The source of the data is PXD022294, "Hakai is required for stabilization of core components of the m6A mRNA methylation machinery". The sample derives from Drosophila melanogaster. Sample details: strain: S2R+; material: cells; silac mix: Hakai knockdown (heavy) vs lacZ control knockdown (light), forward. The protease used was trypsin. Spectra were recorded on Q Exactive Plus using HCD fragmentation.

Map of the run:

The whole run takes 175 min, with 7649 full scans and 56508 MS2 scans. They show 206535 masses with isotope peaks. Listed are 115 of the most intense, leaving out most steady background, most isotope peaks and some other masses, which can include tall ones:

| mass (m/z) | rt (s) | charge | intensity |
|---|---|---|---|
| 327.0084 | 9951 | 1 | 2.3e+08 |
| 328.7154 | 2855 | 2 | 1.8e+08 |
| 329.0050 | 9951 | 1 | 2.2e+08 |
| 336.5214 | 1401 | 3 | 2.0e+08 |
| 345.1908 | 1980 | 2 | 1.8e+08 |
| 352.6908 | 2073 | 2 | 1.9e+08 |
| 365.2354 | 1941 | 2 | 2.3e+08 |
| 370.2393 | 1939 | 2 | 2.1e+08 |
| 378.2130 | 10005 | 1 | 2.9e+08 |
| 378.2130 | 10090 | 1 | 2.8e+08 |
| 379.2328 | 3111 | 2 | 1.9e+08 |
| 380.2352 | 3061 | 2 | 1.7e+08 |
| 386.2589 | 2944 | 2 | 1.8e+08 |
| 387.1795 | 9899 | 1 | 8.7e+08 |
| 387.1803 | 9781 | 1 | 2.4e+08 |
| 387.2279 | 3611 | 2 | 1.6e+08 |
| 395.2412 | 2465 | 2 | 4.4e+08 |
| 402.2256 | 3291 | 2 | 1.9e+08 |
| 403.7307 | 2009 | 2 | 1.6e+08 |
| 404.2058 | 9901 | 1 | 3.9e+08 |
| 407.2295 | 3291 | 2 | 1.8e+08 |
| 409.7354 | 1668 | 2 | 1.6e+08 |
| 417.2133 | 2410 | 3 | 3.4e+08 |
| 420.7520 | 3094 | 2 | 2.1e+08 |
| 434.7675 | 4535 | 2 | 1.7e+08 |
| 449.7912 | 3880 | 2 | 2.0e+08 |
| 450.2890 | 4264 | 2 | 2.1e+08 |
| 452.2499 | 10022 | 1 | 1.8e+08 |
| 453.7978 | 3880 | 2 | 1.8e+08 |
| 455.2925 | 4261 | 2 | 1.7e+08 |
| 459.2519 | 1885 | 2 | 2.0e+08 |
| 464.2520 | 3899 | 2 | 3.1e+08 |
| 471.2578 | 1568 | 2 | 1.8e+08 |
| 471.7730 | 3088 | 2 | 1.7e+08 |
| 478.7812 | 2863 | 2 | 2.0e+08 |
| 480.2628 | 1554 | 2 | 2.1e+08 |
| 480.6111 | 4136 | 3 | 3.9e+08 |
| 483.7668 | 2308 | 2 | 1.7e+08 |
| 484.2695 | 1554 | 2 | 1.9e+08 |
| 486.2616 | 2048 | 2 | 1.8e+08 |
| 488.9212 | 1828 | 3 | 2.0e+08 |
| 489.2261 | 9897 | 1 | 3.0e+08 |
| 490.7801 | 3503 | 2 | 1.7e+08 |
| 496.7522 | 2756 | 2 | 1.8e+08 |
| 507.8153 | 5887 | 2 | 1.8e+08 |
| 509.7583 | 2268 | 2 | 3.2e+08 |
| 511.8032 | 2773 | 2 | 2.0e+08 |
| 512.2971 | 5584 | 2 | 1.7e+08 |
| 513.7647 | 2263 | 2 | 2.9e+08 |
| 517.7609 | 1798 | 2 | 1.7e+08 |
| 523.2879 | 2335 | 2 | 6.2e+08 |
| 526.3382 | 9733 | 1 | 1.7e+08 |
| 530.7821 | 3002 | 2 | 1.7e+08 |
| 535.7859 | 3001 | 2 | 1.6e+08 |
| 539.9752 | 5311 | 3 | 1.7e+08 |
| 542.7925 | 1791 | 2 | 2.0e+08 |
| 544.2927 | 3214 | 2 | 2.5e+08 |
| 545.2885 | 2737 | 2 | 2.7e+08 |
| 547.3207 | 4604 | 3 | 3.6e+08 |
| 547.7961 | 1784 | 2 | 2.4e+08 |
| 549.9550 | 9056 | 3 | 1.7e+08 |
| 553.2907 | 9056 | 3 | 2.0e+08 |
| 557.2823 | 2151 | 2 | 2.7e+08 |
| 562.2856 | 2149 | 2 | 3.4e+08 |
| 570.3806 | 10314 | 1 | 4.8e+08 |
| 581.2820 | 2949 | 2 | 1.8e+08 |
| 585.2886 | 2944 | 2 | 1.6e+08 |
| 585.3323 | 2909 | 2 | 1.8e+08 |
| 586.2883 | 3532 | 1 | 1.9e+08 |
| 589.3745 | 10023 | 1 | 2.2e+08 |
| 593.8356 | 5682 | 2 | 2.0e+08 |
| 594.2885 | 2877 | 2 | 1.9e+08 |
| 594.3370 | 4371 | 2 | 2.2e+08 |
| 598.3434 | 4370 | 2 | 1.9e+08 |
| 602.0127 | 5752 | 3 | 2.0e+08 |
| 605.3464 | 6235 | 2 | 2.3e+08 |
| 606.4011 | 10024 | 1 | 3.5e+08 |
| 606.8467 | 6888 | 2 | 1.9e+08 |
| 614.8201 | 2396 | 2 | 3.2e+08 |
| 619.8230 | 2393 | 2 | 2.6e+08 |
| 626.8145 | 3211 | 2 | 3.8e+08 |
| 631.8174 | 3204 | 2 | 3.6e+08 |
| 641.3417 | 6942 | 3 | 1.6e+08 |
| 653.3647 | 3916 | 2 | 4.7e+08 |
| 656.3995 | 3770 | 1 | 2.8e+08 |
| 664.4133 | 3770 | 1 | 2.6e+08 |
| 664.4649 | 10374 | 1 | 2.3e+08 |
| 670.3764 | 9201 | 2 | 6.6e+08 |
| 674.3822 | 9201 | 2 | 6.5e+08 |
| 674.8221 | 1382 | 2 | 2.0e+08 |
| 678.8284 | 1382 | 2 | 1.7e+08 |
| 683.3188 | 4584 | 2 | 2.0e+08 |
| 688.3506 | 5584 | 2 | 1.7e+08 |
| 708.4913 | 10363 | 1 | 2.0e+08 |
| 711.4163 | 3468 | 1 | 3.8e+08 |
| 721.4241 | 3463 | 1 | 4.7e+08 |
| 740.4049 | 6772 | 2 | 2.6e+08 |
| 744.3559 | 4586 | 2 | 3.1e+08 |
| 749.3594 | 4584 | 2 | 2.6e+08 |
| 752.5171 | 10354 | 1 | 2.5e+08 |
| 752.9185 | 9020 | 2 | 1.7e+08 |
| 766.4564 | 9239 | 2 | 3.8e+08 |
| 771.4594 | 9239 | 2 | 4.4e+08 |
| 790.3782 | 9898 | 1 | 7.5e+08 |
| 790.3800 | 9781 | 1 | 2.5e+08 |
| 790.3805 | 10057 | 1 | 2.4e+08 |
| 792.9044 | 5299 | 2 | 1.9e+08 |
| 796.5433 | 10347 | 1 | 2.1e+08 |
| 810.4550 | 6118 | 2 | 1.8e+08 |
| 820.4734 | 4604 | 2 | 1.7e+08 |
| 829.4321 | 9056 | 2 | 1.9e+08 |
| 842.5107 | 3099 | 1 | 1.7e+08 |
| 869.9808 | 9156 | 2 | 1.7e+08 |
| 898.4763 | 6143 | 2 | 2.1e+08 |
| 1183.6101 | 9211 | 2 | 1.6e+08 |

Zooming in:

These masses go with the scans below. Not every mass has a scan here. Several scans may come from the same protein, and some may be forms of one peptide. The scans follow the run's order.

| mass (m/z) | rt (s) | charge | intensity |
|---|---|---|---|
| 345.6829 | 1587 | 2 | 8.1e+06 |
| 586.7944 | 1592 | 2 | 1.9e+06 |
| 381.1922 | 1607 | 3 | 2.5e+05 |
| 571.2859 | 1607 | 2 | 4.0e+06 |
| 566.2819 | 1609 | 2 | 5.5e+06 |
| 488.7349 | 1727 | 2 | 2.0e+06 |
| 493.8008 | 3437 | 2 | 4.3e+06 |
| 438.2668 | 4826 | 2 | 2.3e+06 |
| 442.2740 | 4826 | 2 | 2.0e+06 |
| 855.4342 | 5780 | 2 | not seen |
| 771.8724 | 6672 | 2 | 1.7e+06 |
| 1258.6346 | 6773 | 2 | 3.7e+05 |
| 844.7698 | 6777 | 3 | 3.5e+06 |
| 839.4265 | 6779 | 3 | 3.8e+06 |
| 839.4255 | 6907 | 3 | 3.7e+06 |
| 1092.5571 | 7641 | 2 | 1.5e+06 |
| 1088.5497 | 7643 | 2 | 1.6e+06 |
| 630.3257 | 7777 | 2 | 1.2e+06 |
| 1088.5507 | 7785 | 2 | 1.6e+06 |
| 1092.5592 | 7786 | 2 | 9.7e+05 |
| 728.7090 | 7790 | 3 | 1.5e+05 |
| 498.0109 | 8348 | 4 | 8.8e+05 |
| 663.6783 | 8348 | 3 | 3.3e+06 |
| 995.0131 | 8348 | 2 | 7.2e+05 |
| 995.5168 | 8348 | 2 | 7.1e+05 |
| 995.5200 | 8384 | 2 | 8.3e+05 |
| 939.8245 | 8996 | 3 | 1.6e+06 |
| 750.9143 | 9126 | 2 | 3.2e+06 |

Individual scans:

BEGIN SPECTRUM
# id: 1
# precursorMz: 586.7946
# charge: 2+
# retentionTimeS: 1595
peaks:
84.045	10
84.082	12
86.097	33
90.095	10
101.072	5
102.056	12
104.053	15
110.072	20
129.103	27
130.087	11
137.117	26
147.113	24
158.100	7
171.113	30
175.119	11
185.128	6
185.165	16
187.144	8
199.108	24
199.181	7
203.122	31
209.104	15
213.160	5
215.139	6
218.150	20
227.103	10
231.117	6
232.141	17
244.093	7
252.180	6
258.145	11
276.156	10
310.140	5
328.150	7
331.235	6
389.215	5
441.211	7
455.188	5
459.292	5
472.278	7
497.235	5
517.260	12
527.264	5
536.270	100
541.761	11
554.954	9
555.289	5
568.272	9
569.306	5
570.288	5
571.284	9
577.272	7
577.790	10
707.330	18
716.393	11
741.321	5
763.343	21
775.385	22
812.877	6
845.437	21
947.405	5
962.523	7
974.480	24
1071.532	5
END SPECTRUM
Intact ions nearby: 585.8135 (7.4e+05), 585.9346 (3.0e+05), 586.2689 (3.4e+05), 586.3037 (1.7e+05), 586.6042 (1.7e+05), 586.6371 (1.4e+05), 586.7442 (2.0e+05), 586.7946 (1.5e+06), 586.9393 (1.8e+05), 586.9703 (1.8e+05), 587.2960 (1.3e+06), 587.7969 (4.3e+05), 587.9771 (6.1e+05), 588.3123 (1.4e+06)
Top candidate: TPEEEQQLAK
Match confidence: 0.99
Source protein: Uncharacterized protein, isoform B (Dmel\CG11710, Q9VRA1)
Ion assignments:
- E-H2O immonium, 84.045
- K-NH3 immonium, 84.082
- L/I immonium, 86.097
- Q immonium, 101.072
- E immonium, 102.056
- y1-H2O, 129.103
- y1-NH3, 130.087
- y1, 147.113
- a2, 171.113
- int. LA, 185.128
- b2, 199.108
- y2, 218.150
- int. PE, 227.103
- b3-H2O, 310.140
- b3, 328.150
- y3, 331.235
- y4, 459.292
- y9-H2O²⁺, 527.264
- y9²⁺, 536.270
- p-H2O²⁺, 577.790
- y6, 716.393
- y7, 845.437
- y8, 974.480
- y9, 1071.532

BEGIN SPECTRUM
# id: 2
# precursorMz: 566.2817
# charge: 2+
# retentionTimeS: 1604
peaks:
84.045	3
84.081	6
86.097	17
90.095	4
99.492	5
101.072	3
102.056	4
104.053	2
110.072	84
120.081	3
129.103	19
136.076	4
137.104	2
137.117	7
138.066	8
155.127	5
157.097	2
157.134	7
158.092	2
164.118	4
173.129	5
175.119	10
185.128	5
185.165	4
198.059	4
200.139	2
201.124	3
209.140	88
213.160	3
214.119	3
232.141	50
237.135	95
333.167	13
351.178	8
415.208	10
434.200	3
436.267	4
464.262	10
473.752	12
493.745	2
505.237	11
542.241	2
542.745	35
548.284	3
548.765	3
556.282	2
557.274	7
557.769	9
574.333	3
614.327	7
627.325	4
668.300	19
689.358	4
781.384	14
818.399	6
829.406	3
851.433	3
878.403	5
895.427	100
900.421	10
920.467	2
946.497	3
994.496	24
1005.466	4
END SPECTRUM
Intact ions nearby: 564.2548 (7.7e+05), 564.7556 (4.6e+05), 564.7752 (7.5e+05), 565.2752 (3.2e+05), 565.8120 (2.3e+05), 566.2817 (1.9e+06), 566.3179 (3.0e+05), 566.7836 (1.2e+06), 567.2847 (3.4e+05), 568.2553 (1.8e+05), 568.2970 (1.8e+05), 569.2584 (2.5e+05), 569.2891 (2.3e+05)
Top candidate: HVNLYASDGR
Match confidence: 0.99
Source protein: Uncharacterized protein, isoform B (Dmel\CG11710, Q9VRA1)
Ion assignments:
- L/I immonium, 86.097
- H immonium, 110.072
- Y immonium, 136.076
- y1-NH3, 158.092
- y1, 175.119
- a2, 209.140
- int. VN, 214.119
- y2, 232.141
- b2, 237.135
- b3-H2O, 333.167
- b3, 351.178
- y4, 434.200
- a4, 436.267
- b4, 464.262
- y5, 505.237
- p-H2O²⁺, 557.274
- p-NH3²⁺, 557.769
- b5, 627.325
- y6, 668.300
- y7, 781.384
- y8-NH3, 878.403
- y8, 895.427
- b8, 900.421
- y9, 994.496

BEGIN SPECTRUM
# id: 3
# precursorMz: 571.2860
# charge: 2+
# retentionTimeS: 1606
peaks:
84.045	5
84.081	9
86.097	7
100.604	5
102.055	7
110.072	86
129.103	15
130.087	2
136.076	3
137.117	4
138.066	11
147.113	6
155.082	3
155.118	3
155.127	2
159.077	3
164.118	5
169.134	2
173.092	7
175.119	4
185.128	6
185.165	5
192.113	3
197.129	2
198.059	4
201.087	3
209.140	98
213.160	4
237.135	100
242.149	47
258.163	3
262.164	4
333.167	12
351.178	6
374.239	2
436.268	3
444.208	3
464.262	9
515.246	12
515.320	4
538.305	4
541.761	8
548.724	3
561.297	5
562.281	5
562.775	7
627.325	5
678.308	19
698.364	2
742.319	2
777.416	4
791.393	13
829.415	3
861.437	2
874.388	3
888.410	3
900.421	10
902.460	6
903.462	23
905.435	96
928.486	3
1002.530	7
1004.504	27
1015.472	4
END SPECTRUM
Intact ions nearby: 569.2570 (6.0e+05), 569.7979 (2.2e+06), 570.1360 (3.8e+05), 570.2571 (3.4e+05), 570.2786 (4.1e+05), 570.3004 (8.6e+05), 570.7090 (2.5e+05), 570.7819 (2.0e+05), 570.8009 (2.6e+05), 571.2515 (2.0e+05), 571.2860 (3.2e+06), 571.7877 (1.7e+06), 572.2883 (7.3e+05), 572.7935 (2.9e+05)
Compared with scan 2, this peptide measures about 10.01 Da heavier. The peaks in common include that scan's b2, b3, b4, b5 and b8. Shifted by that mass: scan 2's y1 to 185.128, y2 to 242.149, y4 to 444.208, y5 to 515.246, y6 to 678.308.
Top candidate: HVNLYASDGR(+10)
Match confidence: 0.99
Source protein: Uncharacterized protein, isoform B (Dmel\CG11710, Q9VRA1)
Ion assignments:
- L/I immonium, 86.097
- H immonium, 110.072
- Y immonium, 136.076
- int. AS, 159.077
- y1, 185.128
- a2, 209.140
- b2, 237.135
- y2, 242.149
- b3-H2O, 333.167
- b3, 351.178
- a4, 436.268
- y4, 444.208
- b4, 464.262
- y5, 515.246
- p-H2O²⁺, 562.281
- p-NH3²⁺, 562.775
- b5, 627.325
- y6, 678.308
- b6, 698.364
- y7, 791.393
- y8-NH3, 888.410
- b8, 900.421
- y8, 905.435
- y9, 1004.504

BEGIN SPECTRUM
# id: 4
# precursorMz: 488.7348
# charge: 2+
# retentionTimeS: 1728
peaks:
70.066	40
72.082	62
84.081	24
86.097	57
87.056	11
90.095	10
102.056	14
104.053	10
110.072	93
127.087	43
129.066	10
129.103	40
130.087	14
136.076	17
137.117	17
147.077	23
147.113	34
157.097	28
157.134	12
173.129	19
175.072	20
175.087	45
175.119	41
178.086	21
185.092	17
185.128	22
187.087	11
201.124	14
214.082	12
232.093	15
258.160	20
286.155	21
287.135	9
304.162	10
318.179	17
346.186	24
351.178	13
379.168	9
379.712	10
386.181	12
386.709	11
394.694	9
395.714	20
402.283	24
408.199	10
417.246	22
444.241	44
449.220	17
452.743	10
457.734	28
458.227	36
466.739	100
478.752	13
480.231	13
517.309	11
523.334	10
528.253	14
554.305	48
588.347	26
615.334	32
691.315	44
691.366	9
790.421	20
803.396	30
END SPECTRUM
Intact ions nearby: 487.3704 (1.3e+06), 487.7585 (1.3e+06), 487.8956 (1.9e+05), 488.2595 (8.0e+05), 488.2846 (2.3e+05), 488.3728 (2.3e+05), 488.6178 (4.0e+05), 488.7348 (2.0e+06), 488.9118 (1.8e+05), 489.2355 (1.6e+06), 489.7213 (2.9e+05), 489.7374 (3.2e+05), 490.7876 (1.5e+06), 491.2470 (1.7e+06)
Top candidate: VWYSEHR
Match confidence: 0.75
Also possible: other (0.25)
Source protein: Uncharacterized protein, isoform B (Dmel\CG11710, Q9VRA1), if the peptide is right
Ion assignments:
- V immonium, 72.082
- E immonium, 102.056
- H immonium, 110.072
- Y immonium, 136.076
- y1, 175.119
- a2, 258.160
- b2, 286.155
- b3, 449.220
- y4, 528.253
- y5, 691.315

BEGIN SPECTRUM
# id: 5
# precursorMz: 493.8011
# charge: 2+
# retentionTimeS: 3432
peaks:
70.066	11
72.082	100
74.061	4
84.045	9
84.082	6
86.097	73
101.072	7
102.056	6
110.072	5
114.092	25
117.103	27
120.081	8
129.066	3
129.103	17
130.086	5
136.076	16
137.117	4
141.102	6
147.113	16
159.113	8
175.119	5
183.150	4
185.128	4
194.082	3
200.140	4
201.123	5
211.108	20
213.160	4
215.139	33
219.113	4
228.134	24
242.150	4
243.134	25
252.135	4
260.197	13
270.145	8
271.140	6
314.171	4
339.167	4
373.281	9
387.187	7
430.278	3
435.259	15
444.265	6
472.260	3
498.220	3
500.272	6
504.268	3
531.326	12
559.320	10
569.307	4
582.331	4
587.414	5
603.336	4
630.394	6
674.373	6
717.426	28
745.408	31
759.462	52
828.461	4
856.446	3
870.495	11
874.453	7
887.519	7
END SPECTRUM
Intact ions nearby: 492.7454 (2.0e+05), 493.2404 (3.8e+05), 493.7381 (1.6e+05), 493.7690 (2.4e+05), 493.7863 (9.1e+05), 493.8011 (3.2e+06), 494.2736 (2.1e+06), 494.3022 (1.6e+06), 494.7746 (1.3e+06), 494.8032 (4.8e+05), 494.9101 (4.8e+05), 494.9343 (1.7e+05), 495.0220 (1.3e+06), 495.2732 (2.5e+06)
Top candidate: VQGDTIILK
Match confidence: 0.90
Source protein: Uncharacterized protein, isoform B (Dmel\CG11710, Q9VRA1)
Ion assignments:
- V immonium, 72.082
- T immonium, 74.061
- Q-NH3 immonium, 84.045
- K-NH3 immonium, 84.082
- L/I immonium, 86.097
- Q immonium, 101.072
- y1-H2O, 129.103
- y1-NH3, 130.086
- y1, 147.113
- a2, 200.140
- b2-NH3, 211.108
- int. TI, 215.139
- b2, 228.134
- y2, 260.197
- y3, 373.281
- int. GDTI, 387.187
- y8-H2O²⁺, 435.259
- y8²⁺, 444.265
- y5, 587.414
- y7, 759.462
- y8-NH3, 870.495
- y8, 887.519
Apparently also in the isolation window: LEAAVDELK, charge 2, m/z 494.27; its peaks: b2 243.134, b3 314.171, y4 504.268, y5 603.336, y6 674.373, y7 745.408, y8 874.453

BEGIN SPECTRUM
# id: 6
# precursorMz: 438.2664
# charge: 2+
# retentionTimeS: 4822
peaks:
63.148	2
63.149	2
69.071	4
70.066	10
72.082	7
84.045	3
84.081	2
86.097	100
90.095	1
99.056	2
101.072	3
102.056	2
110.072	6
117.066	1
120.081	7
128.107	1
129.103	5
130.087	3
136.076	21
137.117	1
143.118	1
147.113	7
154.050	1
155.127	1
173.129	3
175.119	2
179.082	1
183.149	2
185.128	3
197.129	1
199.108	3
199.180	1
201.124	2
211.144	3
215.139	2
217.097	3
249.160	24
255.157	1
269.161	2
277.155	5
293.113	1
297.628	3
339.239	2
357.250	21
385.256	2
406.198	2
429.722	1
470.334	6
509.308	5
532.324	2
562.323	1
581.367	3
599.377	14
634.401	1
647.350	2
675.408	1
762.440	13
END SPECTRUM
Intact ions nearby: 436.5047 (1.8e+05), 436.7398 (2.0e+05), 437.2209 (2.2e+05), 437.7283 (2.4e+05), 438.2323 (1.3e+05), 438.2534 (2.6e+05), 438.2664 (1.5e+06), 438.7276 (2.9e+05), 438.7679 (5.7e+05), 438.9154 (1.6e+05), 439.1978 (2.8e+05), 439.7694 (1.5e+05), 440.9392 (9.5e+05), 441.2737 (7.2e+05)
Top candidate: IYELPLK
Match confidence: 0.99
Source protein: Uncharacterized protein, isoform B (Dmel\CG11710, Q9VRA1)
Ion assignments:
- P immonium, 70.066
- E-H2O immonium, 84.045
- K-NH3 immonium, 84.081
- L/I immonium, 86.097
- E immonium, 102.056
- y1-H2O, 129.103
- y1-NH3, 130.087
- Y immonium, 136.076
- y1, 147.113
- int. LP-CO, 183.149
- int. LP, 211.144
- a2, 249.160
- b2, 277.155
- int. YE, 293.113
- y3-H2O, 339.239
- y3, 357.250
- b3, 406.198
- y4, 470.334
- y5-H2O, 581.367
- y5, 599.377
- y6, 762.440

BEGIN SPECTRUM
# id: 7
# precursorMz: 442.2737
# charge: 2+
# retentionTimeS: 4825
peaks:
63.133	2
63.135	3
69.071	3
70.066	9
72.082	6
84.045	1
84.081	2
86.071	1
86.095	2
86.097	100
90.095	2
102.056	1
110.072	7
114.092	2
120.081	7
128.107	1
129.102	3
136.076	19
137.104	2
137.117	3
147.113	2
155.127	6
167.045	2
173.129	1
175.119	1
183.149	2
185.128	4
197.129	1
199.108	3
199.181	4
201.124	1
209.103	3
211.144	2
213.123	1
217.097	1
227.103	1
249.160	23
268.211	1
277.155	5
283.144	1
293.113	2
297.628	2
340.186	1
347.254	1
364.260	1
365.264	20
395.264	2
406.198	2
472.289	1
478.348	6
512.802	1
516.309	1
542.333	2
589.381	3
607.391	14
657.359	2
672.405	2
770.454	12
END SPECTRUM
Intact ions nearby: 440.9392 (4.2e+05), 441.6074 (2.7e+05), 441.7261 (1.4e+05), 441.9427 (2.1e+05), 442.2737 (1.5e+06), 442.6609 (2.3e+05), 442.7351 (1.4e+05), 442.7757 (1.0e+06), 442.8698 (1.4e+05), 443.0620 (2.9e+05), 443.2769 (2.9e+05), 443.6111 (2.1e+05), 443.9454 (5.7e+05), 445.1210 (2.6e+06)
Against scan 6, the neutral mass is about 8.01 Da heavier. Recurring here: that scan's b2 and b3. Shifted by that mass: that scan's y1 to 155.127, y3 to 365.264, y4 to 478.348, y5 to 607.391, y6 to 770.454.
Top candidate: IYELPLK(+8)
Match confidence: 0.99
Source protein: Uncharacterized protein, isoform B (Dmel\CG11710, Q9VRA1)
Ion assignments:
- P immonium, 70.066
- E-H2O immonium, 84.045
- L/I immonium, 86.097
- E immonium, 102.056
- Y immonium, 136.076
- y1-H2O, 137.117
- y1, 155.127
- int. LP-CO, 183.149
- int. LP, 211.144
- a2, 249.160
- y2, 268.211
- b2, 277.155
- int. YE, 293.113
- int. ELP, 340.186
- y3-H2O, 347.254
- y3, 365.264
- b3, 406.198
- y4, 478.348
- y5-H2O, 589.381
- y5, 607.391
- y6, 770.454

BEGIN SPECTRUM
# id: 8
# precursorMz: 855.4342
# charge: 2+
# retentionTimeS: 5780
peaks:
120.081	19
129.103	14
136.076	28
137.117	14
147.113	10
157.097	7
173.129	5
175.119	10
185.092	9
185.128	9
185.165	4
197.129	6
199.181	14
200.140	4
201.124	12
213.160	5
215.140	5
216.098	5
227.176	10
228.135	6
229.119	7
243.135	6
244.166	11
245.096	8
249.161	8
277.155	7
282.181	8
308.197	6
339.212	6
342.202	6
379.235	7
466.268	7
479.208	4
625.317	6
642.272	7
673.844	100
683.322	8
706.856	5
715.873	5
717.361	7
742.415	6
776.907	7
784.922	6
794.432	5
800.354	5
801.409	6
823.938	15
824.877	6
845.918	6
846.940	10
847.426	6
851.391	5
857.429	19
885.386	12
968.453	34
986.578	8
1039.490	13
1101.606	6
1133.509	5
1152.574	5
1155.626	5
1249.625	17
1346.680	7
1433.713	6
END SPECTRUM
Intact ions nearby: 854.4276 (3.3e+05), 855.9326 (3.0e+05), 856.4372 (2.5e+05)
Top candidate: YLSPPLAPTSPNC(nem)PK
Match confidence: 0.99
Source protein: Uncharacterized protein, isoform B (Dmel\CG11710, Q9VRA1)
Ion assignments:
- y1-H2O, 129.103
- Y immonium, 136.076
- y1, 147.113
- int. SP-CO, 157.097
- int. LS-CO, 173.129
- int. SP, 185.092
- int. LA, 185.128
- int. LS, 201.124
- y2, 244.166
- a2, 249.161
- b2, 277.155
- int. PLA, 282.181
- int. PPL, 308.197
- int. PPLA, 379.235
- y11²⁺, 625.317
- y12²⁺, 673.844
- y5, 683.322
- y13²⁺, 717.361
- b7, 742.415
- y8, 968.453
- y9, 1039.490
- y10, 1152.574
- y11, 1249.625
- y12, 1346.680
- y13, 1433.713

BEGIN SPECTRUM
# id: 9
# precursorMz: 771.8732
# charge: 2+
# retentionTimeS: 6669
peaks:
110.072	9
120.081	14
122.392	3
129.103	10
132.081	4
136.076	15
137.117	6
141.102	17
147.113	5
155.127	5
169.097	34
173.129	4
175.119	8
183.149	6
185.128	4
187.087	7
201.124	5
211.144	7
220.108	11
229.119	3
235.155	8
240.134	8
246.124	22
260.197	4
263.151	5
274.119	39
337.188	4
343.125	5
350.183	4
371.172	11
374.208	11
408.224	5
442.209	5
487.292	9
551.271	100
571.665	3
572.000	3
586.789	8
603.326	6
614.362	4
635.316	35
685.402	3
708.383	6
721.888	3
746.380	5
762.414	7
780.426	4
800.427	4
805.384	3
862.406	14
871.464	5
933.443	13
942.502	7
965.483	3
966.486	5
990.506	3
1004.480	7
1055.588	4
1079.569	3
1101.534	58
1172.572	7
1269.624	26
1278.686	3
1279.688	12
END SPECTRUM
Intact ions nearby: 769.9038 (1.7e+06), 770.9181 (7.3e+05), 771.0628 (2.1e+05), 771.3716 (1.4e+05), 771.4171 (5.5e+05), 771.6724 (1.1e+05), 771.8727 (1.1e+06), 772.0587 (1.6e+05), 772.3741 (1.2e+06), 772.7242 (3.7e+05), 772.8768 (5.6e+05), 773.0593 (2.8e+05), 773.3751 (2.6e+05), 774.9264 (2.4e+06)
Top candidate: SWPAPAAGSDWLER
Match confidence: 0.99
Source protein: Uncharacterized protein, isoform B (Dmel\CG11710, Q9VRA1)
Ion assignments:
- int. PA-CO, 141.102
- int. PA, 169.097
- y1, 175.119
- int. APA, 240.134
- a2, 246.124
- b2, 274.119
- int. PAPA, 337.188
- b3, 371.172
- int. PAPAA, 408.224
- b4, 442.209
- y10²⁺, 551.271
- y11²⁺, 586.789
- y4, 603.326
- y12²⁺, 635.316
- y6, 805.384
- y7, 862.406
- y8, 933.443
- y9, 1004.480
- y10, 1101.534
- y11, 1172.572
- y12, 1269.624

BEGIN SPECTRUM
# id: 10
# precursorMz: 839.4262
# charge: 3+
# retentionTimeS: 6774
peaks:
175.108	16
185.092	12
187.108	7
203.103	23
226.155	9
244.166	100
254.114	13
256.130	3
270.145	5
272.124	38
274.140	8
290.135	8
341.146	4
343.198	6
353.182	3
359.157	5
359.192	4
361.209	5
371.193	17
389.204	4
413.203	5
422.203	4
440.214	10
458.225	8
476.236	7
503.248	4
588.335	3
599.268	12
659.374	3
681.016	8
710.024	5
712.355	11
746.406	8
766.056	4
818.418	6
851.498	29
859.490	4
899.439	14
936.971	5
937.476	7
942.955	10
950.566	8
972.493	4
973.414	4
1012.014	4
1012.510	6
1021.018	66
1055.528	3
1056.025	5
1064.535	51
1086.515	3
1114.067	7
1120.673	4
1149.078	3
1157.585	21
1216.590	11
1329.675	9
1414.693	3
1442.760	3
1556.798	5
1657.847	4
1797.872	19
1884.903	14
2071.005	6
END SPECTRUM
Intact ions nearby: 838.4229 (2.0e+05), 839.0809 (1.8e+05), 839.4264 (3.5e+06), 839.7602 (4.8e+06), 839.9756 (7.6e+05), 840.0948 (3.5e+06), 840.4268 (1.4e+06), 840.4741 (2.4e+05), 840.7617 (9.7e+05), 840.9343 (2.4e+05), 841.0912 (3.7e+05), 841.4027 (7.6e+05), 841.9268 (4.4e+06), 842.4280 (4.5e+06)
Top candidate: TTSVSPANTTNLLC(nem)EISATKDPK
Match confidence: 0.99
Source protein: GTPase-GDP dissociation stimulator vimar (vimar, A1Z6S7)
Ion assignments:
- a2, 175.108
- b2-H2O, 185.092
- int. SV, 187.108
- b2, 203.103
- y2-H2O, 226.155
- y2, 244.166
- int. SPA, 256.130
- b3-H2O, 272.124
- int. SVS, 274.140
- b3, 290.135
- y3, 359.192
- a4, 361.209
- b4-H2O, 371.193
- b4, 389.204
- b5-H2O, 458.225
- b5, 476.236
- y5, 588.335
- y6, 659.374
- y7, 746.406
- y8, 859.490
- y16²⁺, 936.971
- y16²⁺ isotope, 937.476
- y17²⁺, 972.493
- y18-H2O²⁺, 1012.014
- y18-NH3²⁺, 1012.510
- y18²⁺, 1021.018
- y19-H2O²⁺, 1055.528
- y19-NH3²⁺, 1056.025
- y19²⁺, 1064.535
- y20²⁺, 1114.067
- y21-NH3²⁺, 1149.078
- y21²⁺, 1157.585
- y10, 1216.590
- y11, 1329.675
- y12, 1442.760
- y13, 1556.798
- y14, 1657.847

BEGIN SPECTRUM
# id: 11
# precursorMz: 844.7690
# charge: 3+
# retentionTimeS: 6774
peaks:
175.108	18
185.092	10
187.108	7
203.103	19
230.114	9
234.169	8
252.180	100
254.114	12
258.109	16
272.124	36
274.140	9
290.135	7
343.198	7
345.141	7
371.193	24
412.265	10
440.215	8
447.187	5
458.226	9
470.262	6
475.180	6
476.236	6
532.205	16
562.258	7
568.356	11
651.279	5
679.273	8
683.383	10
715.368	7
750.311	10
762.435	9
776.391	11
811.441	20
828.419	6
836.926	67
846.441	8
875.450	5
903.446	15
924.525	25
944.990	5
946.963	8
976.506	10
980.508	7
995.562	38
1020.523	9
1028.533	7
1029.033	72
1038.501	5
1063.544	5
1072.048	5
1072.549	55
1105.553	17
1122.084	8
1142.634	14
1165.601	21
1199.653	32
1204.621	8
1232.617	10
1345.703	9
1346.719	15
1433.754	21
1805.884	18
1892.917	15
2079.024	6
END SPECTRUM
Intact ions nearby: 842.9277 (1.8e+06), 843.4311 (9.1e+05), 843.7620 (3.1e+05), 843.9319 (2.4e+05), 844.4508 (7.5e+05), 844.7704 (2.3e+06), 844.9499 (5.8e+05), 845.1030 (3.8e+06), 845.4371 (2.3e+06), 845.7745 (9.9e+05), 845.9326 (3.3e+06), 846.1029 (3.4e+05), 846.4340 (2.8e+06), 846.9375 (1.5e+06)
Against scan 10, the neutral mass is about 16.03 Da heavier. Recurring here: scan 10's b2, b3 and b5. Moved by the same mass, divided by the ion's charge: that scan's y7 to 762.435, y10 to 1232.617, y11 to 1345.703, y16²⁺ to 944.990, y17²⁺ to 980.508.
Top candidate: TTSVSPANTTNLLC(nem)EISATK(+8)DPK(+8)
Match confidence: 0.90
Source protein: GTPase-GDP dissociation stimulator vimar (vimar, A1Z6S7)
Ion assignments:
- a2, 175.108
- b2-H2O, 185.092
- int. SV, 187.108
- b2, 203.103
- y2-H2O, 234.169
- y2, 252.180
- b3-H2O, 272.124
- int. SVS, 274.140
- b3, 290.135
- b4-H2O, 371.193
- b5-H2O, 458.226
- b5, 476.236
- y7, 762.435
- y16²⁺, 944.990
- y17²⁺, 980.508
- y18-NH3²⁺, 1020.523
- y18²⁺, 1029.033
- y19-H2O²⁺, 1063.544
- y19²⁺, 1072.549
- y20²⁺, 1122.084
- y21²⁺, 1165.601
- y10, 1232.617
- y11, 1345.703

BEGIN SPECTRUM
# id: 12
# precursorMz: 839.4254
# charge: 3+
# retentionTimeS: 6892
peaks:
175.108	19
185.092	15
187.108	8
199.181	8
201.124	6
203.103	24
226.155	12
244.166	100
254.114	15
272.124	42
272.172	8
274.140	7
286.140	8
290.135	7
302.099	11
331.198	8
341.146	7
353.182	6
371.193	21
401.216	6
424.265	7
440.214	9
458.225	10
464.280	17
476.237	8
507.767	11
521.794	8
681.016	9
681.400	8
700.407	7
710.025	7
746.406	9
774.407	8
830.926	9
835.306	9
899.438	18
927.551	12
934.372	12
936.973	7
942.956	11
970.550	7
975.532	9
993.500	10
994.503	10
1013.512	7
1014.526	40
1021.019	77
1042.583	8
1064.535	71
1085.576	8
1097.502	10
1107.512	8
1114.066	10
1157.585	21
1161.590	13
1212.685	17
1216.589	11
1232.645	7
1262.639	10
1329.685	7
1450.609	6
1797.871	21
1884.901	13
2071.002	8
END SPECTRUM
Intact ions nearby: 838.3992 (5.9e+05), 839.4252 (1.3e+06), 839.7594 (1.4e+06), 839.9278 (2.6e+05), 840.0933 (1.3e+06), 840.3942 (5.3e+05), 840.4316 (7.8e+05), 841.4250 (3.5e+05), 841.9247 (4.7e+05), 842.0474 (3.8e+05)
The same precursor as scan 10, but 2 min later. Shared peaks include scan 10's y7, y10, y11, y16²⁺, y18²⁺, y19²⁺, y20²⁺ and y21²⁺.
Top candidate: TTSVSPANTTNLLC(nem)EISATKDPK
Match confidence: 0.90
Source protein: GTPase-GDP dissociation stimulator vimar (vimar, A1Z6S7)
Ion assignments:
- a2, 175.108
- b2-H2O, 185.092
- int. SV, 187.108
- int. IS, 201.124
- b2, 203.103
- y2-H2O, 226.155
- y2, 244.166
- b3-H2O, 272.124
- int. SVS, 274.140
- b3, 290.135
- b4-H2O, 371.193
- b5-H2O, 458.225
- b5, 476.237
- y7, 746.406
- y16²⁺, 936.973
- y18²⁺, 1021.019
- y19²⁺, 1064.535
- y20²⁺, 1114.066
- y21²⁺, 1157.585
- y10, 1216.589
- y11, 1329.685

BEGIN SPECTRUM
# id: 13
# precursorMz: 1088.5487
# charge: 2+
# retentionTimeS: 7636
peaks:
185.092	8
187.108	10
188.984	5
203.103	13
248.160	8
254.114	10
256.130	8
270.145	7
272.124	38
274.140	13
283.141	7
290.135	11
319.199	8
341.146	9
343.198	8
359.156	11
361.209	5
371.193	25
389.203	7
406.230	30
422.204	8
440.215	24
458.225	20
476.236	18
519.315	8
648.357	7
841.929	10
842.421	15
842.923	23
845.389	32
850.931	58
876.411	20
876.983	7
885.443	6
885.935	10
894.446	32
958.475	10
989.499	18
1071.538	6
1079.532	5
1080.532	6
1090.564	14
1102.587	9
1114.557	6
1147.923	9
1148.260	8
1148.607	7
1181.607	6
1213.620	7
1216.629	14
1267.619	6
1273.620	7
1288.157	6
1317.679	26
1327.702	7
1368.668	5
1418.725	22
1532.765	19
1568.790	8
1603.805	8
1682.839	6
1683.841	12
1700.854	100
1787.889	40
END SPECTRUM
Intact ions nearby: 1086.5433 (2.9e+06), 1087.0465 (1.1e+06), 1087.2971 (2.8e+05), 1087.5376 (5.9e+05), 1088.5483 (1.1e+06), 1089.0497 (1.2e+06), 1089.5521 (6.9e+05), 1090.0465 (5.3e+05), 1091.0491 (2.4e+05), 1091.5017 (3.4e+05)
Compared with scan 12, this peptide measures about 340.17 Da lighter. Recurring here: that scan's b2, b3 and b5. Shifted by that mass, divided by the ion's charge: that scan's y7 to 406.230 (y4 here), y10 to 876.411 (y7 here), y11 to 989.499 (y8 here), y18²⁺ to 850.931 (y15²⁺ here), y19²⁺ to 894.446 (y16²⁺ here).
Top candidate: TTSVSPANTTNLLC(nem)EISATK
Match confidence: 0.99
Source protein: GTPase-GDP dissociation stimulator vimar (vimar, A1Z6S7)
Ion assignments:
- b2-H2O, 185.092
- int. SV, 187.108
- b2, 203.103
- y2, 248.160
- int. SPA, 256.130
- b3-H2O, 272.124
- int. SVS, 274.140
- int. PAN, 283.141
- b3, 290.135
- y3, 319.199
- a4, 361.209
- b4-H2O, 371.193
- b4, 389.203
- y4, 406.230
- b5-H2O, 458.225
- b5, 476.236
- y5, 519.315
- y6, 648.357
- y15-H2O²⁺, 841.929
- y15-NH3²⁺, 842.421
- y15-NH3²⁺ isotope, 842.923
- y15²⁺, 850.931
- y7, 876.411
- y16-H2O²⁺, 885.443
- y16-NH3²⁺, 885.935
- y16²⁺, 894.446
- y8, 989.499
- p-H2O²⁺, 1079.532
- y9, 1102.587
- y10, 1216.629
- y11, 1317.679
- y12, 1418.725
- y13, 1532.765
- y14, 1603.805
- y15-H2O, 1682.839
- y15-NH3, 1683.841
- y15, 1700.854
- y16, 1787.889

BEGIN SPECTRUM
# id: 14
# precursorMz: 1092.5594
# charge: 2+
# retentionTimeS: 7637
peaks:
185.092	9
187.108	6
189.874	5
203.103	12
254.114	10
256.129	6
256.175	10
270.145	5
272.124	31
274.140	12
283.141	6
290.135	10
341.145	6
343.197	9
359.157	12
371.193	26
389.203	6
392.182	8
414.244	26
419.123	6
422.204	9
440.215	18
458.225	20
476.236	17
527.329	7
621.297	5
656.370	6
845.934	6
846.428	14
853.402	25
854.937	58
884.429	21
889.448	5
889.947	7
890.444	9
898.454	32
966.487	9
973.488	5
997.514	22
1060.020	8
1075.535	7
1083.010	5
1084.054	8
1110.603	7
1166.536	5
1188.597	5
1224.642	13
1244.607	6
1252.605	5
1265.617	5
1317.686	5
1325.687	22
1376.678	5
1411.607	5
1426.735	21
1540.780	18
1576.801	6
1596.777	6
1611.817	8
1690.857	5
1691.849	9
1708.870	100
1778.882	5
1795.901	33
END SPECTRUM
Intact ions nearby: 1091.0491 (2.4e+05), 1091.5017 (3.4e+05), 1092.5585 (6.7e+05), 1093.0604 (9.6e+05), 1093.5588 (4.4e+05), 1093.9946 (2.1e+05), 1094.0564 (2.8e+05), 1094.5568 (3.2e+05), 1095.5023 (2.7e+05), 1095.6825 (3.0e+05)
Against scan 13, this peptide measures about 8.02 Da heavier. The peaks in common include scan 13's b2, b3, b4 and b5. Shifted by that mass: scan 13's y2 to 256.175, y4 to 414.244, y5 to 527.329, y6 to 656.370, y7 to 884.429.
Top candidate: TTSVSPANTTNLLC(nem)EISATK(+8)
Match confidence: 0.99
Source protein: GTPase-GDP dissociation stimulator vimar (vimar, A1Z6S7)
Ion assignments:
- b2-H2O, 185.092
- int. SV, 187.108
- b2, 203.103
- int. SPA, 256.129
- y2, 256.175
- b3-H2O, 272.124
- int. SVS, 274.140
- int. PAN, 283.141
- b3, 290.135
- b4-H2O, 371.193
- b4, 389.203
- y4, 414.244
- b5-H2O, 458.225
- b5, 476.236
- y5, 527.329
- y6, 656.370
- y15-H2O²⁺, 845.934
- y15-NH3²⁺, 846.428
- y15²⁺, 854.937
- y7, 884.429
- y16-H2O²⁺, 889.448
- y16-NH3²⁺, 889.947
- y16-NH3²⁺ isotope, 890.444
- y16²⁺, 898.454
- y8, 997.514
- y9, 1110.603
- y10, 1224.642
- y11, 1325.687
- y12, 1426.735
- y13, 1540.780
- y14, 1611.817
- y15-H2O, 1690.857
- y15-NH3, 1691.849
- y15, 1708.870
- y16-NH3, 1778.882
- y16, 1795.901

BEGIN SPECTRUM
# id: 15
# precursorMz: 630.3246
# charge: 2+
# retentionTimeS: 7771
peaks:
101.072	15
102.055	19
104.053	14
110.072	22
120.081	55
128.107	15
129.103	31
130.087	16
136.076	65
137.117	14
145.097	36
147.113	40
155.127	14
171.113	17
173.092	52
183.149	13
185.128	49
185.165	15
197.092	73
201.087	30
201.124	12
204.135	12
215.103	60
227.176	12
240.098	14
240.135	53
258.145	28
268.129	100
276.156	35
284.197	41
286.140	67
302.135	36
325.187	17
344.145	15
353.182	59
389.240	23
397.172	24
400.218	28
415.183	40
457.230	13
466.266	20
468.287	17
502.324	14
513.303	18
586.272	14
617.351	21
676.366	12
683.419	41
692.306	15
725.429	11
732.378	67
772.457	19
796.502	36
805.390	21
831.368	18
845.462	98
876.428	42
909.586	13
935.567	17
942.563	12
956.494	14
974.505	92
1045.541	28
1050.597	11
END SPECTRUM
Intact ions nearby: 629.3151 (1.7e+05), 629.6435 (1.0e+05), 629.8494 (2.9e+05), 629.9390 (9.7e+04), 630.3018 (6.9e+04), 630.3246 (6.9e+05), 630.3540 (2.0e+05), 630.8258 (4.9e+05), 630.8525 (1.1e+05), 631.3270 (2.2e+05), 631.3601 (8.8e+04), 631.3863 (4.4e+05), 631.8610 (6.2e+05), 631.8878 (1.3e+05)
Top candidate: (ac)-ATAEIDDLIEK
Match confidence: 0.99
Source protein: GTPase-GDP dissociation stimulator vimar (vimar, A1Z6S7)
Ion assignments:
- E immonium, 102.055
- y1-H2O, 129.103
- y1-NH3, 130.087
- int. TA-CO, 145.097
- y1, 147.113
- int. TA, 173.092
- b2-H2O, 197.092
- int. AE, 201.087
- b2, 215.103
- int. LI, 227.176
- a3, 258.145
- b3-H2O, 268.129
- y2, 276.156
- b3, 286.140
- int. TAE, 302.135
- int. IDD, 344.145
- y3, 389.240
- b4-H2O, 397.172
- b4, 415.183
- int. IDDL, 457.230
- y4, 502.324
- y5, 617.351
- y6, 732.378
- y7, 845.462
- y8-H2O, 956.494
- y8, 974.505
- y9, 1045.541

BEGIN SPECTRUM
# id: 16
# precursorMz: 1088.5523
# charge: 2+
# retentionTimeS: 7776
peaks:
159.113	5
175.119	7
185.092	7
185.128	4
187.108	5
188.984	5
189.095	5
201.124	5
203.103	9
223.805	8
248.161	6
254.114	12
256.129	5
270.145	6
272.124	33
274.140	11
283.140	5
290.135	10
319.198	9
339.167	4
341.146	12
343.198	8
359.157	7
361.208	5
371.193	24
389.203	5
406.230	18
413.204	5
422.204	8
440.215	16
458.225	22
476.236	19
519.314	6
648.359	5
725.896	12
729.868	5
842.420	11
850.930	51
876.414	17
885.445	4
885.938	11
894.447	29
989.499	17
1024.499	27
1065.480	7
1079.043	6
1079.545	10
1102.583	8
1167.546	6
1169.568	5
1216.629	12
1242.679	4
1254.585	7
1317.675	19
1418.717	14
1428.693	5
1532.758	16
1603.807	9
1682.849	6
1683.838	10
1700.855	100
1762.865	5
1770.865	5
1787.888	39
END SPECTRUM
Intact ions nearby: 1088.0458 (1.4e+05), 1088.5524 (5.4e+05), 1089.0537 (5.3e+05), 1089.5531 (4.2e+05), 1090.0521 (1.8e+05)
The same precursor as scan 13, but 2 min later. The peaks in common include that scan's y11, y12, y13, y14, y15, y15²⁺, y16 and y16²⁺.
Top candidate: TTSVSPANTTNLLC(nem)EISATK
Match confidence: 0.99
Source protein: GTPase-GDP dissociation stimulator vimar (vimar, A1Z6S7)
Ion assignments:
- int. SV-CO, 159.113
- b2-H2O, 185.092
- int. SV, 187.108
- int. IS, 201.124
- b2, 203.103
- y2, 248.161
- int. SPA, 256.129
- b3-H2O, 272.124
- int. SVS, 274.140
- int. PAN, 283.140
- b3, 290.135
- y3, 319.198
- a4, 361.208
- b4-H2O, 371.193
- b4, 389.203
- y4, 406.230
- b5-H2O, 458.225
- b5, 476.236
- y5, 519.314
- y6, 648.359
- y15-NH3²⁺, 842.420
- y15²⁺, 850.930
- y7, 876.414
- y16-H2O²⁺, 885.445
- y16-NH3²⁺, 885.938
- y16²⁺, 894.447
- y8, 989.499
- p-H2O²⁺, 1079.545
- y9, 1102.583
- y10, 1216.629
- y11, 1317.675
- y12, 1418.717
- y13, 1532.758
- y14, 1603.807
- y15-H2O, 1682.849
- y15-NH3, 1683.838
- y15, 1700.855
- b16, 1770.865
- y16, 1787.888

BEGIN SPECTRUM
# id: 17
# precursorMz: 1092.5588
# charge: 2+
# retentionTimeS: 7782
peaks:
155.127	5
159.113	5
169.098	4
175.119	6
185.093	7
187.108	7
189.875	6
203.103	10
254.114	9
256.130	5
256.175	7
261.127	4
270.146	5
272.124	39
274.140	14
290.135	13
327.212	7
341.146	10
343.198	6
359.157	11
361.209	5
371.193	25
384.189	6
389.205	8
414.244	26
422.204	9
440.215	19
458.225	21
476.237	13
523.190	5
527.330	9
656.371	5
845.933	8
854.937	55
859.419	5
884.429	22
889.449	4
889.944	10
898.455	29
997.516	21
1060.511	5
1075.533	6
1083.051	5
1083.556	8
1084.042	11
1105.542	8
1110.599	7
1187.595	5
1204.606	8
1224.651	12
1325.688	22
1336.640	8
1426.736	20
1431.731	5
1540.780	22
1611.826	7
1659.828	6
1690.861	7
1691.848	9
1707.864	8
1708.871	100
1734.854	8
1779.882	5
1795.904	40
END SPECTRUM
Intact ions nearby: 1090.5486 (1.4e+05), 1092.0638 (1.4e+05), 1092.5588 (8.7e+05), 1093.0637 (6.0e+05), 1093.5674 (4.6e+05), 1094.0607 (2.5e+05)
Same precursor as scan 14, but 2 min later. Shared peaks include that scan's y11, y12, y13, y14, y15, y15²⁺, y16 and y16²⁺.
Top candidate: TTSVSPANTTNLLC(nem)EISATK(+8)
Match confidence: 0.99
Source protein: GTPase-GDP dissociation stimulator vimar (vimar, A1Z6S7)
Ion assignments:
- y1, 155.127
- int. SV-CO, 159.113
- int. PA, 169.098
- b2-H2O, 185.093
- int. SV, 187.108
- b2, 203.103
- int. SPA, 256.130
- y2, 256.175
- b3-H2O, 272.124
- int. SVS, 274.140
- b3, 290.135
- y3, 327.212
- a4, 361.209
- b4-H2O, 371.193
- int. PANT, 384.189
- b4, 389.205
- y4, 414.244
- b5-H2O, 458.225
- b5, 476.237
- y5, 527.330
- y6, 656.371
- y15-H2O²⁺, 845.933
- y15²⁺, 854.937
- b9, 859.419
- y7, 884.429
- y16-H2O²⁺, 889.449
- y16-NH3²⁺, 889.944
- y16²⁺, 898.455
- y8, 997.516
- p-H2O²⁺, 1083.556
- p-NH3²⁺, 1084.042
- y9, 1110.599
- b12, 1187.595
- y10, 1224.651
- y11, 1325.688
- y12, 1426.736
- y13, 1540.780
- y14, 1611.826
- y15-H2O, 1690.861
- y15-NH3, 1691.848
- y15, 1708.871
- y16, 1795.904

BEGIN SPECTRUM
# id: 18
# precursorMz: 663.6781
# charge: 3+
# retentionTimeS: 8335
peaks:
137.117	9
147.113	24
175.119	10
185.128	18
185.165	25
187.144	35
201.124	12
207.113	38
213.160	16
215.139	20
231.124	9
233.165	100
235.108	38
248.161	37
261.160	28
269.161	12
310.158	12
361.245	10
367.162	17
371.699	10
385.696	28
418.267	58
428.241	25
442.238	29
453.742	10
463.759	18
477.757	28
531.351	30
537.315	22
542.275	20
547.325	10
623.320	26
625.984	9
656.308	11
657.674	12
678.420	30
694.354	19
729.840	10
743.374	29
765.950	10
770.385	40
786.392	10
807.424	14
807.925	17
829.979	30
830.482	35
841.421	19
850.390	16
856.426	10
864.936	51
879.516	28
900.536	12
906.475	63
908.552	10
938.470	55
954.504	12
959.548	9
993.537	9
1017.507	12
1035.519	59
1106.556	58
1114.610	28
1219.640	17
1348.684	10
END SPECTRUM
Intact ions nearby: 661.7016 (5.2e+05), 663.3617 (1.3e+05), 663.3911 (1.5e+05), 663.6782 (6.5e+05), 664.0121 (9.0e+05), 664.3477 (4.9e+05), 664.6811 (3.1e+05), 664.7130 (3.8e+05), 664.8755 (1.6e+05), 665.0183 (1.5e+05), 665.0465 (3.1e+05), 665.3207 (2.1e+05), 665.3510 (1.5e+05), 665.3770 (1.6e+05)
Top candidate: LFDKHELAEC(nem)FLGLTK
Match confidence: 0.99
Source protein: GTPase-GDP dissociation stimulator vimar (vimar, A1Z6S7)
Ion assignments:
- y1, 147.113
- int. LA, 185.128
- int. LT-CO, 187.144
- y4-NH3²⁺, 201.124
- int. LT, 215.139
- a2, 233.165
- y2, 248.161
- b2, 261.160
- y3, 361.245
- b6²⁺, 385.696
- y4, 418.267
- b7²⁺, 442.238
- y7²⁺, 453.742
- b8²⁺, 477.757
- y5, 531.351
- b9²⁺, 542.275
- y15³⁺, 625.984
- b10²⁺, 656.308
- p-H2O³⁺, 657.674
- y6, 678.420
- b11²⁺, 729.840
- y12²⁺, 743.374
- b6, 770.385
- y13²⁺, 807.424
- y13²⁺ isotope, 807.925
- y14-NH3²⁺, 856.426
- y14²⁺, 864.936
- y7, 906.475
- y15²⁺, 938.470
- b8, 954.504
- y8-H2O, 1017.507
- y8, 1035.519
- y9, 1106.556
- y10, 1219.640
- y11, 1348.684

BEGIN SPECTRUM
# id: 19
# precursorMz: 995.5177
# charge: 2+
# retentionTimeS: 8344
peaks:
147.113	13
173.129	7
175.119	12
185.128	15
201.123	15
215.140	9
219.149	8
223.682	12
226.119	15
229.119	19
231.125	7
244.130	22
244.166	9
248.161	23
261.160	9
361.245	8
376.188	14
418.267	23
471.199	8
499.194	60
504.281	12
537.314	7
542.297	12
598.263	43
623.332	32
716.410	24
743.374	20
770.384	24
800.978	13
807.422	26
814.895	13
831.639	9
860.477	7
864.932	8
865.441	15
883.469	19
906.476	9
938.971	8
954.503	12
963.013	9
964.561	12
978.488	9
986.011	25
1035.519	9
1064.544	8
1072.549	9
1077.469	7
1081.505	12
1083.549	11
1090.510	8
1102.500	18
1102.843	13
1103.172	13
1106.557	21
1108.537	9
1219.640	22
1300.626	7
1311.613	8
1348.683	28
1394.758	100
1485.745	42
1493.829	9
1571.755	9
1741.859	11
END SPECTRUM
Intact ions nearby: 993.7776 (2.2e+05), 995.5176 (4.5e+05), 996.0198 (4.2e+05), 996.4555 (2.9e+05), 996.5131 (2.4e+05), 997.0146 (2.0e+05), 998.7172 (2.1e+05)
Top candidate: LFDKHELAEC(nem)FLGLTK with an M+1 precursor
Match confidence: 0.99
Source protein: GTPase-GDP dissociation stimulator vimar (vimar, A1Z6S7)
Ion assignments:
- y1, 147.113
- int. LA, 185.128
- int. LT, 215.140
- int. DK, 244.130
- y2, 248.161
- b2, 261.160
- y3, 361.245
- b3, 376.188
- y4, 418.267
- b4, 504.281
- b5-H2O, 623.332
- y12²⁺, 743.374
- b6, 770.384
- y13²⁺, 807.422
- b13²⁺, 814.895
- y14²⁺, 864.932
- y14²⁺ isotope, 865.441
- b7, 883.469
- y7, 906.476
- b8, 954.503
- p-H2O²⁺, 986.011
- y8, 1035.519
- b9, 1083.549
- y9, 1106.557
- y10, 1219.640
- b10, 1311.613
- y11, 1348.683
- y12, 1485.745
- b12, 1571.755
- b14, 1741.859

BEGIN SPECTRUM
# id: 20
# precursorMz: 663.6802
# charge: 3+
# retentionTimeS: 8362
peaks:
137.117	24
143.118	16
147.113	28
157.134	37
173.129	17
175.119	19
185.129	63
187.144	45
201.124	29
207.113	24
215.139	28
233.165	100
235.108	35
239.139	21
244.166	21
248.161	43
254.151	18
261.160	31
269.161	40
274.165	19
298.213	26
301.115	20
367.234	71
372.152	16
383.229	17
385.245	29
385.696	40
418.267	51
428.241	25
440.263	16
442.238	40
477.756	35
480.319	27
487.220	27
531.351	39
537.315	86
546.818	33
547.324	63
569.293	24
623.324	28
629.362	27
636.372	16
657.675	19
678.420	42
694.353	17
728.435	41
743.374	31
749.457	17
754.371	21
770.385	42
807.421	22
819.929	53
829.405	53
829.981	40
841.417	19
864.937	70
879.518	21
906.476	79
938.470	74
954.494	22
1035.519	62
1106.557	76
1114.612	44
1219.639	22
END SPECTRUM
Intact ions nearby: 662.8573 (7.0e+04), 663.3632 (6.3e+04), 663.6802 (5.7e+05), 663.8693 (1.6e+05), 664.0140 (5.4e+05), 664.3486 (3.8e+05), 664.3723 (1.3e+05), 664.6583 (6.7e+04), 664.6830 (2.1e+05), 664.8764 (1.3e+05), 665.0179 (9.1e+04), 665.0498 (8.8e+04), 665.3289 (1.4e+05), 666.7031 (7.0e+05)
Same precursor as scan 18 and at about the same time. The peaks in common include scan 18's y7, y8, y9, y10, y12²⁺, y13²⁺, y14²⁺ and y15²⁺.
Top candidate: LFDKHELAEC(nem)FLGLTK
Match confidence: 0.99
Source protein: GTPase-GDP dissociation stimulator vimar (vimar, A1Z6S7)
Ion assignments:
- y1, 147.113
- int. LA-CO, 157.134
- int. LA, 185.129
- int. LT-CO, 187.144
- y4-NH3²⁺, 201.124
- int. LT, 215.139
- a2, 233.165
- y2, 248.161
- b2, 261.160
- int. LGLT, 385.245
- b6²⁺, 385.696
- y4, 418.267
- b7²⁺, 442.238
- b8²⁺, 477.756
- y5, 531.351
- p-H2O³⁺, 657.675
- y6, 678.420
- y12²⁺, 743.374
- b6, 770.385
- y13²⁺, 807.421
- y14²⁺, 864.937
- y7, 906.476
- y15²⁺, 938.470
- y8, 1035.519
- y9, 1106.557
- y10, 1219.639

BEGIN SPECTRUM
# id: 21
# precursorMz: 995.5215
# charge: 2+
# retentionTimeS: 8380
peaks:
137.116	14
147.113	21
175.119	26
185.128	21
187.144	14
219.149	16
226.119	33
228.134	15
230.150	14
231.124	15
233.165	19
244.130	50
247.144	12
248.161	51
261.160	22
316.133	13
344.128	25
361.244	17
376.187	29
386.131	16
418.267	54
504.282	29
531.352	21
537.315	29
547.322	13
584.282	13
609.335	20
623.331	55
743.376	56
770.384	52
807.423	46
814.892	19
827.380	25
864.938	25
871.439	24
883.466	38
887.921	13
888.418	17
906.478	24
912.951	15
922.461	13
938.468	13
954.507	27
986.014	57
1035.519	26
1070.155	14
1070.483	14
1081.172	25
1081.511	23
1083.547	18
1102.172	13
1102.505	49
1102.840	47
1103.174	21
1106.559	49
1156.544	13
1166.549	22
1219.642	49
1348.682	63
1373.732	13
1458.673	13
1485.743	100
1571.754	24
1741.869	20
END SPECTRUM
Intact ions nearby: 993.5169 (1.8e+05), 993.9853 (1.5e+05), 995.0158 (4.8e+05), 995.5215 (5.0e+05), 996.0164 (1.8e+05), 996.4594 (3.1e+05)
Top candidate: LFDKHELAEC(nem)FLGLTK with an M+1 precursor
Match confidence: 0.90
Source protein: GTPase-GDP dissociation stimulator vimar (vimar, A1Z6S7)
Ion assignments:
- y1, 147.113
- int. LA, 185.128
- y2-H2O, 230.150
- a2, 233.165
- int. DK, 244.130
- y2, 248.161
- b2, 261.160
- y3, 361.244
- b3, 376.187
- y4, 418.267
- b4, 504.282
- y5, 531.352
- b5-H2O, 623.331
- y12²⁺, 743.376
- b6, 770.384
- y13²⁺, 807.423
- b13²⁺, 814.892
- y14²⁺, 864.938
- b14²⁺, 871.439
- b7, 883.466
- y7, 906.478
- b15-H2O²⁺, 912.951
- y15²⁺, 938.468
- b8, 954.507
- p-H2O²⁺, 986.014
- y8, 1035.519
- b9, 1083.547
- y9, 1106.559
- y10, 1219.642
- y11, 1348.682
- b11, 1458.673
- y12, 1485.743
- b12, 1571.754
- b14, 1741.869

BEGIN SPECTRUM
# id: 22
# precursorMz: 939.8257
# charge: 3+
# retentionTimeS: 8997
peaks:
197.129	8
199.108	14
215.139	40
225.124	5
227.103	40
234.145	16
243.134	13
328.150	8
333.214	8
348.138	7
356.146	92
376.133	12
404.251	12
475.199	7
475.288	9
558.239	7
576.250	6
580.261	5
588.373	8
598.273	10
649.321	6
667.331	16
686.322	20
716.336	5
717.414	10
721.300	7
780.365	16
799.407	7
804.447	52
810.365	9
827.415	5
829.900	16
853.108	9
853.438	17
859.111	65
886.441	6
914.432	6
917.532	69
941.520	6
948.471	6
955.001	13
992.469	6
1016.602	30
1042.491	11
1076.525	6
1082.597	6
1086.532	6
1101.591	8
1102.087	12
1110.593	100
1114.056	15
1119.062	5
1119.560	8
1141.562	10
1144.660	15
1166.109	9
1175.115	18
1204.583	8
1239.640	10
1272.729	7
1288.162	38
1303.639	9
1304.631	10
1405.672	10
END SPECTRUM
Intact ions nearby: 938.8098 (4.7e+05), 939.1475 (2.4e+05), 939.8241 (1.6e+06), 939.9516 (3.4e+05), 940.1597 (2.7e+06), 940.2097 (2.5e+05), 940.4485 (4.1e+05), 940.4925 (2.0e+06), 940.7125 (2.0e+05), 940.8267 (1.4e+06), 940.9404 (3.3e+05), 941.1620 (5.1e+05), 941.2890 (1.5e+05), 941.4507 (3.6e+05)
Top candidate: ELPEEPTISKEYEQQVISELAAVSK
Match confidence: 0.99
Source protein: Uncharacterized protein, isoform B (Dmel\CG11710, Q9VRA1)
Ion assignments:
- int. PT, 199.108
- a2, 215.139
- b2-H2O, 225.124
- int. PE, 227.103
- y2, 234.145
- b2, 243.134
- int. EPT, 328.150
- y3, 333.214
- int. PEE, 356.146
- y4, 404.251
- y5, 475.288
- b5-H2O, 580.261
- y6, 588.373
- b5, 598.273
- int. PEEPTI, 667.331
- y7, 717.414
- y8, 804.447
- y23³⁺, 859.111
- y9, 917.532
- y17²⁺, 955.001
- y10, 1016.602
- y20-H2O²⁺, 1101.591
- y20-NH3²⁺, 1102.087
- y20²⁺, 1110.593
- y11, 1144.660
- y21-H2O²⁺, 1166.109
- y21²⁺, 1175.115
- y22²⁺, 1239.640
- y12, 1272.729
- y23²⁺, 1288.162

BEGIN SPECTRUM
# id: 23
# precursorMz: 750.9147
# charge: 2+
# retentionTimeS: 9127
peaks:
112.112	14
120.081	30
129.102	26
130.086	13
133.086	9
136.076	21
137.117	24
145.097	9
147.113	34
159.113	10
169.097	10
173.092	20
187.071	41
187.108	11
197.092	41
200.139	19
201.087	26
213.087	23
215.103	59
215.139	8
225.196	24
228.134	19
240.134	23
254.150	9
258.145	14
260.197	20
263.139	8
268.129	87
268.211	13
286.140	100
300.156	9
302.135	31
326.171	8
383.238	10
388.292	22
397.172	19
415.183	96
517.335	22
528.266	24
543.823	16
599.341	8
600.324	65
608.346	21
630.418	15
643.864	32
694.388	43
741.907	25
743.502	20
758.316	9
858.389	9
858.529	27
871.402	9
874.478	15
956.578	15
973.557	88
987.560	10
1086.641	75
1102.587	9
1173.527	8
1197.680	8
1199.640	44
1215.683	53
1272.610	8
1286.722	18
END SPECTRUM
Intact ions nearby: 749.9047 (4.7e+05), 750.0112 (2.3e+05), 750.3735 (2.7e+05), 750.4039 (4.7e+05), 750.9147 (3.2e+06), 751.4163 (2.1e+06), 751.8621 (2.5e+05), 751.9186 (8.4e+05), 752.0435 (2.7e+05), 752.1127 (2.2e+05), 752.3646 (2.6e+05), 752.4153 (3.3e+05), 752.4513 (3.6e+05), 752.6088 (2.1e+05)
Relative to scan 15, the neutral mass is about 241.18 Da heavier. Shared peaks include scan 15's b2, b3, b4 and y1. Moved by the same mass: that scan's y2 to 517.335 (y4 here), y3 to 630.418 (y5 here), y4 to 743.502 (y6 here), y5 to 858.529 (y7 here), y6 to 973.557 (y8 here).
Top candidate: (ac)-ATAEIDDLIEKLK
Match confidence: 0.99
Source protein: GTPase-GDP dissociation stimulator vimar (vimar, A1Z6S7)
Ion assignments:
- y1-H2O, 129.102
- y1-NH3, 130.086
- int. TA-CO, 145.097
- y1, 147.113
- int. TA, 173.092
- a2, 187.108
- b2-H2O, 197.092
- int. AE, 201.087
- b2, 215.103
- a3, 258.145
- y2, 260.197
- b3-H2O, 268.129
- b3, 286.140
- int. TAE, 302.135
- y3, 388.292
- b4-H2O, 397.172
- b4, 415.183
- y4, 517.335
- b5, 528.266
- y9²⁺, 543.823
- y10-H2O²⁺, 599.341
- y10²⁺, 608.346
- y5, 630.418
- y11²⁺, 643.864
- y12²⁺, 694.388
- p-H2O²⁺, 741.907
- y6, 743.502
- b7, 758.316
- y7, 858.529
- b8, 871.402
- y8, 973.557
- y9, 1086.641
- y10-H2O, 1197.680
- y10, 1215.683
- y11, 1286.722

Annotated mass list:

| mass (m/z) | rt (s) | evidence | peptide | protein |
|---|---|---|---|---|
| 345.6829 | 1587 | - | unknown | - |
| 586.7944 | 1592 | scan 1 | TPEEEQQLAK | Uncharacterized protein, isoform B (Q9VRA1) |
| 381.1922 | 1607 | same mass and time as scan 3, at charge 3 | HVNLYASDGR(+10) | Uncharacterized protein, isoform B (Q9VRA1) |
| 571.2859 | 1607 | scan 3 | HVNLYASDGR(+10) | Uncharacterized protein, isoform B (Q9VRA1) |
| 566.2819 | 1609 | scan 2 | HVNLYASDGR | Uncharacterized protein, isoform B (Q9VRA1) |
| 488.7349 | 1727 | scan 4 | VWYSEHR (uncertain) | Uncharacterized protein, isoform B (Q9VRA1), if the peptide is right |
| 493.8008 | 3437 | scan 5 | VQGDTIILK | Uncharacterized protein, isoform B (Q9VRA1) |
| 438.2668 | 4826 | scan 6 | IYELPLK | Uncharacterized protein, isoform B (Q9VRA1) |
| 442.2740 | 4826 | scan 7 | IYELPLK(+8) | Uncharacterized protein, isoform B (Q9VRA1) |
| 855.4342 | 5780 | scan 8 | YLSPPLAPTSPNC(nem)PK | Uncharacterized protein, isoform B (Q9VRA1) |
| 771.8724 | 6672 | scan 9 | SWPAPAAGSDWLER | Uncharacterized protein, isoform B (Q9VRA1) |
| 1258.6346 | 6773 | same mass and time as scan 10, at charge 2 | TTSVSPANTTNLLC(nem)EISATKDPK | vimar |
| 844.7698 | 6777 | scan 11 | TTSVSPANTTNLLC(nem)EISATK(+8)DPK(+8) | vimar |
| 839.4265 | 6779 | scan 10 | TTSVSPANTTNLLC(nem)EISATKDPK | vimar |
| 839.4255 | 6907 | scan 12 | TTSVSPANTTNLLC(nem)EISATKDPK | vimar |
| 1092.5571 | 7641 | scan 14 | TTSVSPANTTNLLC(nem)EISATK(+8) | vimar |
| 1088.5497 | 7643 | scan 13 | TTSVSPANTTNLLC(nem)EISATK | vimar |
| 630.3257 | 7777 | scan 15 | (ac)-ATAEIDDLIEK | vimar |
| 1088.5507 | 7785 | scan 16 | TTSVSPANTTNLLC(nem)EISATK | vimar |
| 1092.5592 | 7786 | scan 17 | TTSVSPANTTNLLC(nem)EISATK(+8) | vimar |
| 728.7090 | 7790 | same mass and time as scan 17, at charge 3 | TTSVSPANTTNLLC(nem)EISATK(+8) | vimar |
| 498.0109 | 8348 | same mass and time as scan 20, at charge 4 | LFDKHELAEC(nem)FLGLTK | vimar |
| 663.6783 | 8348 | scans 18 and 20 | LFDKHELAEC(nem)FLGLTK | vimar |
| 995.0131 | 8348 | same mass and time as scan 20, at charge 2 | LFDKHELAEC(nem)FLGLTK | vimar |
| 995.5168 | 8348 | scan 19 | LFDKHELAEC(nem)FLGLTK with an M+1 precursor | vimar |
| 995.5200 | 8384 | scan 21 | LFDKHELAEC(nem)FLGLTK with an M+1 precursor | vimar |
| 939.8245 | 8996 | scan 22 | ELPEEPTISKEYEQQVISELAAVSK | Uncharacterized protein, isoform B (Q9VRA1) |
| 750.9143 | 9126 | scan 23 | (ac)-ATAEIDDLIEKLK | vimar |

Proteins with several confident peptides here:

- Scans 1, 2, 3, 5, 6, 7, 8, 9 and 22: 7 peptides of Uncharacterized protein, isoform B (Dmel\CG11710, Q9VRA1). These scans cover residues 72-86, 100-118, 161-170, 271-295, 336-349 and 490-496 of its 513 residues. Scan 4 may belong here too.
- Scans 10, 11, 12, 13, 14, 15, 16, 17, 18, 19, 20, 21 and 23: 5 peptides of GTPase-GDP dissociation stimulator vimar (vimar, A1Z6S7). These scans cover residues 2-53 of its 635 residues.